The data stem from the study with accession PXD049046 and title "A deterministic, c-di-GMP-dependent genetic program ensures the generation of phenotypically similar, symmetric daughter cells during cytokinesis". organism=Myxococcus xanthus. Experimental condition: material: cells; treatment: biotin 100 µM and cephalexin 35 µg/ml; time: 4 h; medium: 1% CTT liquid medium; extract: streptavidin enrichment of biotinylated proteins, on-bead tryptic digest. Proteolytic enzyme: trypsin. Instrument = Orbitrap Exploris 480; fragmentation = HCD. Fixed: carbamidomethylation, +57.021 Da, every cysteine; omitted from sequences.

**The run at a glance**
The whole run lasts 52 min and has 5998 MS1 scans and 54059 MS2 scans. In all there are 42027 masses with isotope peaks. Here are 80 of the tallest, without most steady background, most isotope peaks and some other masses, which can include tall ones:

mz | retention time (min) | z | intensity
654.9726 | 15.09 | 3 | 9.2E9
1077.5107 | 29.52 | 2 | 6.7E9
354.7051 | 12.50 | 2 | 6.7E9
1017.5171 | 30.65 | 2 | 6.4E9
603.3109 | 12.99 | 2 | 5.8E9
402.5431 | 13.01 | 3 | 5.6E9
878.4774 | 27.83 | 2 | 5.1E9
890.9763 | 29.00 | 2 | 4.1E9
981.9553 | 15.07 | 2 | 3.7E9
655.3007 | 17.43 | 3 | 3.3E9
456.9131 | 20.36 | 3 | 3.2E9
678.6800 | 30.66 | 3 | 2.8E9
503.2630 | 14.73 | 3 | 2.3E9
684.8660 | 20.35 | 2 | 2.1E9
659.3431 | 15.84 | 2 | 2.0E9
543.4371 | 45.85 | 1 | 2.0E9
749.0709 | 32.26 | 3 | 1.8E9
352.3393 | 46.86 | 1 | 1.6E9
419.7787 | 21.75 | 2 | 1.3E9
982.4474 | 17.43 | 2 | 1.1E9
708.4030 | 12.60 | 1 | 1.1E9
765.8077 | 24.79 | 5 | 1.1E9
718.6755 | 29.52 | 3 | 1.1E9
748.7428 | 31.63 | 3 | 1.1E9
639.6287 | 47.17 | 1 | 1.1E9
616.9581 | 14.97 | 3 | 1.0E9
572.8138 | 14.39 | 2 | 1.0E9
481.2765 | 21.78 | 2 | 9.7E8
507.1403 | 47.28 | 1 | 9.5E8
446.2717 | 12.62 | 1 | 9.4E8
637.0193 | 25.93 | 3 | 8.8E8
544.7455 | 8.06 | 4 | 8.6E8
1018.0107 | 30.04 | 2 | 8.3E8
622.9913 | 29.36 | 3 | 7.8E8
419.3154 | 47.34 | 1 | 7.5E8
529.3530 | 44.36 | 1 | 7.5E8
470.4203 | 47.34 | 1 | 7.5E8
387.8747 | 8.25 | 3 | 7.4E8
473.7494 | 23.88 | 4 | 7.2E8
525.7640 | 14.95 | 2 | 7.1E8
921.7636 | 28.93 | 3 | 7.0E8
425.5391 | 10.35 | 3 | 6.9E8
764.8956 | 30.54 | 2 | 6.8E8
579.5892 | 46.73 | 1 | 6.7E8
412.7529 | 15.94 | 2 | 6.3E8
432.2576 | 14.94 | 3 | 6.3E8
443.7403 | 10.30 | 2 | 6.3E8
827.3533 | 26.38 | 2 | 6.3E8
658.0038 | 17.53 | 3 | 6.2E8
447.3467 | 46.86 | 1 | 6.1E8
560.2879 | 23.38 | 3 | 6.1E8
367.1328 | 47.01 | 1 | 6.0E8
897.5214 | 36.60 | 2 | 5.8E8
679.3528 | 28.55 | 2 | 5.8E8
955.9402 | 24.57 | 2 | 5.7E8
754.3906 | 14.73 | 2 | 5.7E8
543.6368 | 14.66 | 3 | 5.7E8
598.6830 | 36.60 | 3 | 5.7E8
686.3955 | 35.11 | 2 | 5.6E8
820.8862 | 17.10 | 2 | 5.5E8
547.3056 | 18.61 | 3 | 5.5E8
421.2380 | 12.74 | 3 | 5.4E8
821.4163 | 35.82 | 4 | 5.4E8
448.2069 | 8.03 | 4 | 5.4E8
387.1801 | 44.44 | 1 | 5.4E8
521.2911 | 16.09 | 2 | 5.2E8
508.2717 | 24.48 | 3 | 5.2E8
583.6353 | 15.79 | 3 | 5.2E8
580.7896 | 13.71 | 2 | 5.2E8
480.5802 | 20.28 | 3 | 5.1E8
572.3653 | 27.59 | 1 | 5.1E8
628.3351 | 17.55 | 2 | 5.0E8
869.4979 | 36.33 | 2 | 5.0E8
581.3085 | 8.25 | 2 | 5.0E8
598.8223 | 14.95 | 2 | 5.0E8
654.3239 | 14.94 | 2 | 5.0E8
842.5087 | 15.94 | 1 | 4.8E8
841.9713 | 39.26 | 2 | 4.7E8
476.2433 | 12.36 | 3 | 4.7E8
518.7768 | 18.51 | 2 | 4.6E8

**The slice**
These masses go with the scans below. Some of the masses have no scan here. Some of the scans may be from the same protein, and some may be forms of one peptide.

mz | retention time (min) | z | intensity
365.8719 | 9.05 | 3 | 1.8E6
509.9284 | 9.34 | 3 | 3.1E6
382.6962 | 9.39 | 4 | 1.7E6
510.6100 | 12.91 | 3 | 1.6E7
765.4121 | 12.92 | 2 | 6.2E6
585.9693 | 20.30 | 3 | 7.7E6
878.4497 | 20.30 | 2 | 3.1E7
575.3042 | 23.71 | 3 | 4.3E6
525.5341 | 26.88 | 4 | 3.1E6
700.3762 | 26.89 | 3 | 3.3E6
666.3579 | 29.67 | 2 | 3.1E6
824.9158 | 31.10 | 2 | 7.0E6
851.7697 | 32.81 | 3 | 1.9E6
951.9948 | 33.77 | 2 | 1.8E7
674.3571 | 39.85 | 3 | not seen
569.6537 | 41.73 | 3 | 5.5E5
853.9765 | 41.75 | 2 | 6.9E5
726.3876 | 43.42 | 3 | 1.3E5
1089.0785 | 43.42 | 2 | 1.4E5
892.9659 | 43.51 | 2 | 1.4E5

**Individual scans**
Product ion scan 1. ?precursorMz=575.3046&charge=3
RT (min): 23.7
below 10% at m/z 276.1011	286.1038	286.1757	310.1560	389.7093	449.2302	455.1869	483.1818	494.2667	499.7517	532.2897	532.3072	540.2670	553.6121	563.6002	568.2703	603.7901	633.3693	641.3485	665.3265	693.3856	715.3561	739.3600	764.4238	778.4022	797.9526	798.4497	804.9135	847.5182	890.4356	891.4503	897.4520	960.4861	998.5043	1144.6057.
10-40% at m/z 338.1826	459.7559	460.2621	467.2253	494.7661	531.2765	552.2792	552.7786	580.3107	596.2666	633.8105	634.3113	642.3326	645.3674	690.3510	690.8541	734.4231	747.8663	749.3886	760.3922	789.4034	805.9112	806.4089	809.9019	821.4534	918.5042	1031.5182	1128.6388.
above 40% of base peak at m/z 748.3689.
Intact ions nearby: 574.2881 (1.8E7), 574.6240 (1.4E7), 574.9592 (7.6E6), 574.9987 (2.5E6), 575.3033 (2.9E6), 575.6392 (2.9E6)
Candidate peptides: {"LSEEHPLPGAIIEYR": "99%"}
Fragment matches:
338.1826  y2 +YR
467.2253  y3 +E
580.3107  y4 +I
693.3856  y5 +I
764.4238  y6 +A
821.4534  y7 +G
918.5042  y8 +P
459.7559  y8^2
1128.6388  y10 +PL
805.9112  y14^2
596.2666  b5
806.4089  b7 +PL
960.4861  b9 +PG
1031.5182  b10 +A
1144.6057  b11 +I
568.2703  a5
483.1818  int(SEEH)
460.2621  y8^2 M+1
Probable second peptide in the scan: KVTLALVTHDAGGLTAR (3+, m/z 575.00): y7 645.3674, y8 760.3922, y9 897.4520, y10 998.5043

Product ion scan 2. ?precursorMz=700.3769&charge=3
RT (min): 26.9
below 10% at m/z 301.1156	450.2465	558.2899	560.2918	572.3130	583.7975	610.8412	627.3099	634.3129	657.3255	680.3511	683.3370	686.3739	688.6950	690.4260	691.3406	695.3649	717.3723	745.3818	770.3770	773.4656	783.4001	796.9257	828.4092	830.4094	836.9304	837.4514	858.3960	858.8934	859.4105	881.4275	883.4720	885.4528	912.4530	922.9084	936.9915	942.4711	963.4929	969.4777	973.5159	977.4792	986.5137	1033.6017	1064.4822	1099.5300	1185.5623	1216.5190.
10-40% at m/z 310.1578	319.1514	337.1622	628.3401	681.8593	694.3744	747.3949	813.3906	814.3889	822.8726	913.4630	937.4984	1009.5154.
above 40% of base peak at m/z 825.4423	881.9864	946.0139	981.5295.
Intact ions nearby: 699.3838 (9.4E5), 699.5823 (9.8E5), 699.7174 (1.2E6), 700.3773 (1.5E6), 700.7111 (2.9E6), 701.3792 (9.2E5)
Candidate peptides: {"HAQLGVTQVRPEAFTAAFR": "99%"}
Fragment matches:
912.4530  y8
1009.5154  y9 +P
747.3949  y13^2
796.9257  y14^2 +V
825.4423  y15^2 +G
881.9864  y16^2 +L
946.0139  y17^2 +Q
981.5295  y18^2 +A
337.1622  b3 +HAQ
450.2465  b4 +L
694.3744  b13^2
937.4984  y17-NH3^2
319.1514  b3-H2O

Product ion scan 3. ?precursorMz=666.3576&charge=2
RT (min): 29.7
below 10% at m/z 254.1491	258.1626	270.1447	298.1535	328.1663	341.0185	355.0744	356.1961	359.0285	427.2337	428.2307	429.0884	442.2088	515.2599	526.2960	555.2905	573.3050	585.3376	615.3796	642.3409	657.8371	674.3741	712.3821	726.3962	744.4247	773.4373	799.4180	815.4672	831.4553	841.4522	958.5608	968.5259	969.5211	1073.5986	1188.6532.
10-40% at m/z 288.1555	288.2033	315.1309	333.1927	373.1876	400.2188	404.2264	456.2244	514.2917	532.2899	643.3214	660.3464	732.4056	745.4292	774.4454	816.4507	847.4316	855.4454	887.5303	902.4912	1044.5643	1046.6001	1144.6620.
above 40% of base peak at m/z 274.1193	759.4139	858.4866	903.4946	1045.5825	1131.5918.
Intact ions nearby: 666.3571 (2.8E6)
Candidate peptides: {"SLSWVVQQAWK": "99%"}
Fragment matches:
333.1927  y2 +WK
404.2264  y3 +A
532.2899  y4 +Q
660.3464  y5 +Q
759.4139  y6 +V
858.4866  y7 +V
1044.5643  y8 +W
1131.5918  y9 +S
288.1555  b3 +SLS
573.3050  b5 +WV
515.2599  y4-NH3
643.3214  y5-NH3
841.4522  y7-NH3
270.1447  b3-H2O
456.2244  b4-H2O
555.2905  b5-H2O
657.8371  precursor-NH3^2
274.1193  int(SW)
356.1961  int(VQQ)
373.1876  int(SWV)
427.2337  int(VQQA)

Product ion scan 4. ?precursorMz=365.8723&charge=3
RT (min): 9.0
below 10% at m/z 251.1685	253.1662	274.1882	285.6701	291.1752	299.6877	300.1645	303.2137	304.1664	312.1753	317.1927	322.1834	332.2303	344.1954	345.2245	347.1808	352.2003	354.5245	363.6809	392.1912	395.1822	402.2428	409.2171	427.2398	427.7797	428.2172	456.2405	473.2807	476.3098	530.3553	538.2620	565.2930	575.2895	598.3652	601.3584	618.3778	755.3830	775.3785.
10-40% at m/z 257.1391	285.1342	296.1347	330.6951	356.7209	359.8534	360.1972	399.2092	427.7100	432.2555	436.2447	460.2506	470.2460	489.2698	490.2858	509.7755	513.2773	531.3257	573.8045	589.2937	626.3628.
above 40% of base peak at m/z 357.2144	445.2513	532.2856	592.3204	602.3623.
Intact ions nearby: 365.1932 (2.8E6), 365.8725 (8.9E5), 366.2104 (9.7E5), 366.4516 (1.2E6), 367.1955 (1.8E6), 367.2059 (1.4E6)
Candidate peptides: {"IRENIASHR": "95%"}
Fragment matches:
312.1753  y2 +HR
399.2092  y3 +S
470.2460  y4 +A
513.2773  b4
257.1391  b4^2
626.3628  b5 +I
253.1662  b2-NH3
598.3652  a5
360.1972  precursor-NH3^3

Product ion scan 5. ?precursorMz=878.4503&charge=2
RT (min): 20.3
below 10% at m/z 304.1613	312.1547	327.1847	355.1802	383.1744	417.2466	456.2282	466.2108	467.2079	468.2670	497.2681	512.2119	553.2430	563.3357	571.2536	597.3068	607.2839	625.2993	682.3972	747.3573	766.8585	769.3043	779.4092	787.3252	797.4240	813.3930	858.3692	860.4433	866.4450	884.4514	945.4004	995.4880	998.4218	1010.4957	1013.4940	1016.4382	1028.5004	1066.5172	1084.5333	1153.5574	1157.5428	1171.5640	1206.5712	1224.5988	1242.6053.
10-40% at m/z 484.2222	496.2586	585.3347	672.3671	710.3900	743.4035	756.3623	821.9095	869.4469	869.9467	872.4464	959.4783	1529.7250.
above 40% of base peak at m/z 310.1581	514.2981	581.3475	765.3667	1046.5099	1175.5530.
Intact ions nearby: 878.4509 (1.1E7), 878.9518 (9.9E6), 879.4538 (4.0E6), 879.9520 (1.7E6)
Candidate peptides: {"LIK[+226.0776]ESSEASAPLER": "90%"}
Fragment matches:
304.1613  y2 +ER
417.2466  y3 +L
514.2981  y4 +P
585.3347  y5 +A
672.3671  y6 +S
743.4035  y7 +A
872.4464  y8 +E
959.4783  y9 +S
1046.5099  y10 +S
1175.5530  y11 +E
1529.7250  y12 +K[+226.0776]
765.3667  y12^2
821.9095  y13^2 +I
581.3475  b3 +LIK[+226.0776]
710.3900  b4 +E
797.4240  b5 +S
884.4514  b6 +S
1013.4940  b7 +E
1084.5333  b8 +A
1171.5640  b9 +S
1242.6053  b10 +A
497.2681  y4-NH3
1028.5004  y10-H2O
1157.5428  y11-H2O
756.3623  y12-H2O^2
813.3930  y13-NH3^2
563.3357  b3-H2O
779.4092  b5-H2O
866.4450  b6-H2O
995.4880  b7-H2O
1066.5172  b8-H2O
1153.5574  b9-H2O
1224.5988  b10-H2O
682.3972  a4
869.4469  precursor-H2O^2
456.2282  int(K[+226.0776]E-CO)
466.2108  int(K[+226.0776]E-H2O)
468.2670  int(IK[+226.0776])
484.2222  int(K[+226.0776]E)
553.2430  int(K[+226.0776]ES-H2O)
571.2536  int(K[+226.0776]ES)
597.3068  int(IK[+226.0776]E)
869.9467  precursor-H2O^2 M+1

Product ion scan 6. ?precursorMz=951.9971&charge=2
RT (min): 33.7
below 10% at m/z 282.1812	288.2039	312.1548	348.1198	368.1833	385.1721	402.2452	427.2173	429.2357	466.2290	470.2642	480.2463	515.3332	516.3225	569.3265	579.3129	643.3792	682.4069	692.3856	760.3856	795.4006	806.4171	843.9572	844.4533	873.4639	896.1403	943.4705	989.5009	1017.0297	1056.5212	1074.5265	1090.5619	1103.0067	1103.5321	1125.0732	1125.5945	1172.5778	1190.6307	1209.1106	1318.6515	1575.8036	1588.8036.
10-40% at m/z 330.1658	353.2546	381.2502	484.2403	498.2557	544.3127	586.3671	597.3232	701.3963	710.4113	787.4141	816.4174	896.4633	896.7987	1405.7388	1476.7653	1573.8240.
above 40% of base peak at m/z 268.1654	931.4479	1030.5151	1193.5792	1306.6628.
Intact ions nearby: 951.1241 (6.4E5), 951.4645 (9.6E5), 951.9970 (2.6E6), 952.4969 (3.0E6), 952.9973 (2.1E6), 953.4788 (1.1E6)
Candidate peptides: {"RM[+15.9949]GPSPAAFVTALDVAGAR": "25%", "SPEALAFRRASSAATDPR": "10%"}
Another sequence also explains some of the peaks.
Fragment matches, assuming the first:
701.3963  y7
931.4479  b9
466.2290  b9^2
1030.5151  b10 +V
943.4705  precursor-NH3^2

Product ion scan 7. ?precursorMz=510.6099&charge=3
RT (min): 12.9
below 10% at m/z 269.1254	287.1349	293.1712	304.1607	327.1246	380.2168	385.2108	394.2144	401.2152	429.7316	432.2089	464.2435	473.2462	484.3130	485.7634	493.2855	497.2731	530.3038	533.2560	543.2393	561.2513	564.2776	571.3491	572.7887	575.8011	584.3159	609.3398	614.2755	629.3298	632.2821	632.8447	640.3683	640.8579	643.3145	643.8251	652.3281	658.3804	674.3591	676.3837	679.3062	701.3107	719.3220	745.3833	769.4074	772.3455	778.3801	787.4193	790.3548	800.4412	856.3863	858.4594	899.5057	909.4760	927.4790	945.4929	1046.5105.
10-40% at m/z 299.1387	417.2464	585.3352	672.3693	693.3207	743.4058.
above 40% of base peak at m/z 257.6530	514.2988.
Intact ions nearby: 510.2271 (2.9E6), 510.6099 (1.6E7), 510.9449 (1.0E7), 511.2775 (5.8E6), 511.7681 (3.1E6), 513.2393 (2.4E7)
Against scan 5, the neutral mass is about 226.08 Da lighter. Recurring here: that scan's y2, y3, y4, y5, y6, y7 and y10. Shifted by that mass: that scan's b4 to 484.3130, b5 to 571.3491, b6 to 658.3804, b7 to 787.4193, b8 to 858.4594.
Candidate peptides: {"LIKESSEASAPLER": "99%"}
Fragment matches:
304.1607  y2 +ER
417.2464  y3 +L
514.2988  y4 +P
257.6530  y4^2
585.3352  y5 +A
293.1712  y5^2
672.3693  y6 +S
743.4058  y7 +A
1046.5105  y10 +SSE
652.3281  y12^2 +KE
484.3130  b4
571.3491  b5 +S
658.3804  b6 +S
787.4193  b7 +E
394.2144  b7^2
858.4594  b8 +A
429.7316  b8^2
945.4929  b9 +S
473.2462  b9^2
287.1349  y2-NH3
497.2731  y4-NH3
640.3683  b6-H2O
769.4074  b7-H2O
385.2108  b7-H2O^2
927.4790  b9-H2O
464.2435  b9-H2O^2
432.2089  int(KESS)
Probable second peptide in the scan: YYEYPER (2+, m/z 510.23): y3 401.2152, y4 564.2776, y5 693.3207, y6 856.3863

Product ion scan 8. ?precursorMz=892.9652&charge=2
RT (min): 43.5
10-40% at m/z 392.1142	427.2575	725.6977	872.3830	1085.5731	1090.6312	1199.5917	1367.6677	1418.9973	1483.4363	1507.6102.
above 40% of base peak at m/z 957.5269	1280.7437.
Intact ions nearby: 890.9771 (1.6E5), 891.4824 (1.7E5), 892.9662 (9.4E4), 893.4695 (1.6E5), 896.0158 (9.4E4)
Candidate peptides: {"DM[+15.9949]ELPLLPLLAQMER": "60%"}
Fragment matches:
957.5269  y8
1280.7437  y11 +PLL
392.1142  b3 +DM[+15.9949]E

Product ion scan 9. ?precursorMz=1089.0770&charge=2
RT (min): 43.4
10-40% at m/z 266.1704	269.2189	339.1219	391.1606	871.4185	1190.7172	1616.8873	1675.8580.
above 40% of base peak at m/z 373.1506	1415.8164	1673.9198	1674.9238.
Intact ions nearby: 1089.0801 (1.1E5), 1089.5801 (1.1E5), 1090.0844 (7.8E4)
Candidate peptides: {"EFNIGSNPQLVEVLFTELK": "90%"}
Fragment matches:
1190.7172  y10
1415.8164  y12 +PQ
1616.8873  y14 +SN
1673.9198  y15 +G
391.1606  b3 +EFN
373.1506  b3-H2O
1674.9238  y15 M+1

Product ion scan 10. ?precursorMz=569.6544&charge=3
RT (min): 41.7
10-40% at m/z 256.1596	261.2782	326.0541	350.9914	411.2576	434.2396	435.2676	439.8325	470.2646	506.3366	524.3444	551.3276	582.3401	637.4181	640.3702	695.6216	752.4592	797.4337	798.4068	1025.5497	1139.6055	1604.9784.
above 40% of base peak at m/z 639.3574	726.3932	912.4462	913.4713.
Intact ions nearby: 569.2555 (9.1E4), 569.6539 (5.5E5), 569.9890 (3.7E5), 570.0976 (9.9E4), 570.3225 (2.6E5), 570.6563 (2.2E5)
Candidate peptides: {"SAPTLVLIDASGFIFR": "99%"}
Fragment matches:
435.2676  y3 +IFR
582.3401  y4 +F
639.3574  y5 +G
726.3932  y6 +S
797.4337  y7 +A
912.4462  y8 +D
1025.5497  y9 +I
470.2646  b5
551.3276  b6-H2O
411.2576  int(PTLV)
524.3444  int(PTLVL)

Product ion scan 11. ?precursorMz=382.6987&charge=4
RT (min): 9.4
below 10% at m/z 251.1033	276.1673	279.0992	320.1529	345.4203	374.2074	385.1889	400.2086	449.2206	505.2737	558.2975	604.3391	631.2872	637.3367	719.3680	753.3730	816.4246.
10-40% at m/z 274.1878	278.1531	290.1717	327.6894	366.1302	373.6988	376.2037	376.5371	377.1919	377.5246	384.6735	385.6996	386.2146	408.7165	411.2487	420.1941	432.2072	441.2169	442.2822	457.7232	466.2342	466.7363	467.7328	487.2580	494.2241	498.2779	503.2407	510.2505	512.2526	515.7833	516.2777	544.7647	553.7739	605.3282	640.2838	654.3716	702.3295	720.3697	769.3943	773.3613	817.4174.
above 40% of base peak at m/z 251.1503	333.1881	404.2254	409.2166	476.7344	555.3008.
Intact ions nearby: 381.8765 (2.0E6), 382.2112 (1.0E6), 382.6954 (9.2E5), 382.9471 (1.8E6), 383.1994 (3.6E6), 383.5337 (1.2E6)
Candidate peptides: {"IHTTYHQAATATGR": "99%"}
Fragment matches:
333.1881  y3 +TGR
404.2254  y4 +A
505.2737  y5 +T
251.1503  b2 +IH
753.3730  b6
377.1919  b6^2
441.2169  b7^2 +Q
476.7344  b8^2 +A
512.2526  b9^2 +A
386.2146  y4-H2O
487.2580  y5-H2O
558.2975  y6-H2O
432.2072  b7-H2O^2
467.7328  b8-H2O^2
553.7739  b10-H2O^2
Probable second peptide in the scan: KSYDVGSHVR (3+, m/z 383.20): y2 274.1878, y3 411.2487, b4 494.2241, y4 498.2779, y5 555.3008, y6 654.3716, y7 769.3943

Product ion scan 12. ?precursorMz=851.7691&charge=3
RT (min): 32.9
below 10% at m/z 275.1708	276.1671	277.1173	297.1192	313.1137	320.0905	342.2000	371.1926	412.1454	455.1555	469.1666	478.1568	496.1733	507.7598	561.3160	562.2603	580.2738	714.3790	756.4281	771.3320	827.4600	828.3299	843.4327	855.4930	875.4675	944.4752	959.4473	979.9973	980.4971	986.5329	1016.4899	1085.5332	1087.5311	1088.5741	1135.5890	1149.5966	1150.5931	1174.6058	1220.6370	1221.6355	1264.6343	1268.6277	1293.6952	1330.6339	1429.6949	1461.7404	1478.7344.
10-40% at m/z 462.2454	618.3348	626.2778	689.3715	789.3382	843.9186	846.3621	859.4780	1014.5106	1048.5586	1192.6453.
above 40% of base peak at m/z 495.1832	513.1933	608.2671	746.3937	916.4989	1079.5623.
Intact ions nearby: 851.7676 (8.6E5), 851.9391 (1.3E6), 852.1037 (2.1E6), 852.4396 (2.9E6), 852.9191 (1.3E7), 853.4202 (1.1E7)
Candidate peptides: {"MLLQVHDELLFEAPDAEVEQVK": "60%"}
Fragment matches:
1014.5106  y9
507.7598  y9^2
1085.5332  y10 +A
1079.5623  b9
1192.6453  b10 +L
714.3790  y6-NH3
Probable second peptide in the scan: DM[+15.9949]GYAYMPIADALAGK (2+, m/z 851.89): y3 275.1708, b3 320.0905, y9 855.4930, y10 986.5329, y11 1149.5966, y12 1220.6370

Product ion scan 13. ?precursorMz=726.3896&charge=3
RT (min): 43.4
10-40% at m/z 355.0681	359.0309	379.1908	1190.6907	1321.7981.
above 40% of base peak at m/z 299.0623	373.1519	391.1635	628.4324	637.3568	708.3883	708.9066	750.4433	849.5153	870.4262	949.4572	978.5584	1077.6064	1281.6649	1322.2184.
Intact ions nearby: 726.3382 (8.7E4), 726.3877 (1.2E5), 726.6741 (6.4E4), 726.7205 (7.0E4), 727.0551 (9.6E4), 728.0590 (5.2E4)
Candidate peptides: {"EFNIGSNPQLVEVLFTELK": "90%"}
Fragment matches:
637.3568  y5
750.4433  y6 +L
849.5153  y7 +V
978.5584  y8 +E
1077.6064  y9 +V
1190.6907  y10 +L
391.1635  b3 +EFN
373.1519  b3-H2O

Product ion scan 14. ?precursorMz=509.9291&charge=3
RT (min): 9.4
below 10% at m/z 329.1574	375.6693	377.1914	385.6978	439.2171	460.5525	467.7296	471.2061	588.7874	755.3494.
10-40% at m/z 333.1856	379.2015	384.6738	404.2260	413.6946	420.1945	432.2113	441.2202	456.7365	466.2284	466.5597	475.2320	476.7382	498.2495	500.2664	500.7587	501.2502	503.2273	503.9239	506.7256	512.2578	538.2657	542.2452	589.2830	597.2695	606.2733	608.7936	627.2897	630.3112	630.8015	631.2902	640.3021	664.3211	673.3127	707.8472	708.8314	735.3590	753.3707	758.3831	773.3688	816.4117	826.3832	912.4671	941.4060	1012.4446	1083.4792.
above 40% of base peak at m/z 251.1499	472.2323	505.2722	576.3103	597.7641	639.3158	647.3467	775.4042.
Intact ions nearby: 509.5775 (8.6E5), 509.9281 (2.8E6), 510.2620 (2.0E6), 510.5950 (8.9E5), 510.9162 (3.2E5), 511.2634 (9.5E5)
The same neutral mass as scan 11, at another charge and at about the same time. Shared peaks include that scan's b6, b6^2, b7^2, b8^2, b9^2, y3, y4 and y5.
Candidate peptides: {"IHTTYHQAATATGR": "99%"}
Fragment matches:
333.1856  y3 +TGR
404.2260  y4 +A
505.2722  y5 +T
576.3103  y6 +A
647.3467  y7 +A
775.4042  y8 +Q
912.4671  y9 +H
456.7365  y9^2
538.2657  y10^2 +Y
588.7874  y11^2 +T
639.3158  y12^2 +T
707.8472  y13^2 +H
472.2323  y13^3
251.1499  b2 +IH
753.3707  b6
377.1914  b6^2
441.2202  b7^2 +Q
476.7382  b8^2 +A
512.2578  b9^2 +A
630.3112  y7-NH3
758.3831  y8-NH3
379.2015  y8-H2O^2
630.8015  y12-NH3^2
735.3590  b6-H2O
432.2113  b7-H2O^2
467.7296  b8-H2O^2
589.2830  b11-H2O^2
640.3021  b12-NH3^2
503.9239  precursor-H2O^3
503.2273  int(HTTY)
Probable second peptide in the scan: TTIQAADAQDHAER (3+, m/z 509.58): y5 627.2897, y7 826.3832, y8 941.4060, y9 1012.4446, y10 1083.4792

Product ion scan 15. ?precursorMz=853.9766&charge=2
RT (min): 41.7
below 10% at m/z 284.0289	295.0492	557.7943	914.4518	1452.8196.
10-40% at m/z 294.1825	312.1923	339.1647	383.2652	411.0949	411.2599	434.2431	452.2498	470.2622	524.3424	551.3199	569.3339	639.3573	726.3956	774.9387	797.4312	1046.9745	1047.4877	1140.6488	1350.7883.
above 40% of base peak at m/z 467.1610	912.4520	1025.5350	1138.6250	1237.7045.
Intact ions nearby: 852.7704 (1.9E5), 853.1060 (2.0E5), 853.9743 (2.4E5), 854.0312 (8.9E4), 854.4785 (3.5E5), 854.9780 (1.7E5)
The same neutral mass as scan 10, at another charge and at about the same time. The peaks in common include scan 10's b5, y5, y6, y7, y8 and y9.
Candidate peptides: {"SAPTLVLIDASGFIFR": "99%"}
Fragment matches:
639.3573  y5
726.3956  y6 +S
797.4312  y7 +A
912.4520  y8 +D
1025.5350  y9 +I
1138.6250  y10 +L
1237.7045  y11 +V
1350.7883  y12 +L
774.9387  y14^2 +PT
470.2622  b5
569.3339  b6 +V
339.1647  b4-H2O
452.2498  b5-H2O
551.3199  b6-H2O
294.1825  int(PTL-H2O)
312.1923  int(PTL)
411.2599  int(PTLV)
524.3424  int(PTLVL)

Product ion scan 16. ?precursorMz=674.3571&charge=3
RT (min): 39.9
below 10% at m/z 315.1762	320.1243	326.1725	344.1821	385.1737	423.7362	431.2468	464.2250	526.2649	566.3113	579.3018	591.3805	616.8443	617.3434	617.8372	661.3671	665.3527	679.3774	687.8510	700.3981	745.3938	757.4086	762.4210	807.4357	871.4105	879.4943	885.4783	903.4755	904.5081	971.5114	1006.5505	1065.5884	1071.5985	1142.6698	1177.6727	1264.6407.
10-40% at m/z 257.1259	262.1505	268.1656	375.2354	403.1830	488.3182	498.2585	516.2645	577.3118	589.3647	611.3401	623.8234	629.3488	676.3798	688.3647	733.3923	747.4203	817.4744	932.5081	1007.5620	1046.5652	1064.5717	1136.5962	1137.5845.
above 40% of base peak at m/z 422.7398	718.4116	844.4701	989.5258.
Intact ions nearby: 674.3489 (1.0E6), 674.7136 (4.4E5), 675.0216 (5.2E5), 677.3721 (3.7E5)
Candidate peptides: {"TATELIQQFGDVETLLSR": "99%"}
Fragment matches:
262.1505  y2 +SR
375.2354  y3 +L
488.3182  y4 +L
589.3647  y5 +T
718.4116  y6 +E
817.4744  y7 +V
932.5081  y8 +D
989.5258  y9 +G
1136.5962  y10 +F
1264.6407  y11 +Q
403.1830  b4
516.2645  b5 +L
629.3488  b6 +I
757.4086  b7 +Q
885.4783  b8 +Q
700.3981  y6-H2O
971.5114  y9-H2O
623.8234  y11-H2O^2
687.8510  y12-H2O^2
385.1737  b4-H2O
498.2585  b5-H2O
611.3401  b6-H2O
257.1259  int(QQ)
320.1243  int(FGD)
326.1725  int(TEL-H2O)
344.1821  int(TEL)

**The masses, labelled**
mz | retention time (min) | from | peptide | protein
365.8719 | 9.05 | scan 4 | IRENIASHR | polA
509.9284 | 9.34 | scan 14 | IHTTYHQAATATGR | polA
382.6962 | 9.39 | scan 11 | IHTTYHQAATATGR | polA
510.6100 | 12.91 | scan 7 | LIKESSEASAPLER | 2-oxoisovalerate dehydrogenase subunit alpha (Q1D3P1)
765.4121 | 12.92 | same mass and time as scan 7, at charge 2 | LIKESSEASAPLER | 2-oxoisovalerate dehydrogenase subunit alpha (Q1D3P1)
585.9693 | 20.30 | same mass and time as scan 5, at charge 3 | LIK[+226.0776]ESSEASAPLER | 2-oxoisovalerate dehydrogenase subunit alpha (Q1D3P1)
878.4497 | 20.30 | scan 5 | LIK[+226.0776]ESSEASAPLER | 2-oxoisovalerate dehydrogenase subunit alpha (Q1D3P1)
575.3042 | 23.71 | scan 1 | LSEEHPLPGAIIEYR | polA
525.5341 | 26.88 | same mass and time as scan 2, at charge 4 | HAQLGVTQVRPEAFTAAFR | polA
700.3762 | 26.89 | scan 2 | HAQLGVTQVRPEAFTAAFR | polA
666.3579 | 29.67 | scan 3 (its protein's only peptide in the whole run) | SLSWVVQQAWK | TIGR04563 family protein (A0A4Y6CBY6) (rests on one peptide)
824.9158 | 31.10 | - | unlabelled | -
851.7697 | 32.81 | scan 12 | MLLQVHDELLFEAPDAEVEQVK (uncertain) | polA, if the peptide is right
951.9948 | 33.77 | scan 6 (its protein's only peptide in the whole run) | RM[+15.9949]GPSPAAFVTALDVAGAR (only a guess) | TIGR02757 family protein (A0A7Y4IE91), if the peptide is right (rests on one peptide)
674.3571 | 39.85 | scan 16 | TATELIQQFGDVETLLSR | polA
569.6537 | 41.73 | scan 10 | SAPTLVLIDASGFIFR | polA
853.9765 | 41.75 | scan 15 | SAPTLVLIDASGFIFR | polA
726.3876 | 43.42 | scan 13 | EFNIGSNPQLVEVLFTELK | polA
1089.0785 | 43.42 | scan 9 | EFNIGSNPQLVEVLFTELK | polA
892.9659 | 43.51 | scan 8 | DM[+15.9949]ELPLLPLLAQMER (uncertain) | polA, if the peptide is right

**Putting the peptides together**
- Scans 1, 2, 4, 9, 10, 11, 13, 14, 15 and 16: 7 peptides of DNA polymerase I (polA, Q1D7R1). These scans cover residues 9-24, 204-221, 230-238, 369-387, 559-577, 598-612 and 635-648 of its 908 residues. Scans 8 and 12 may belong here too.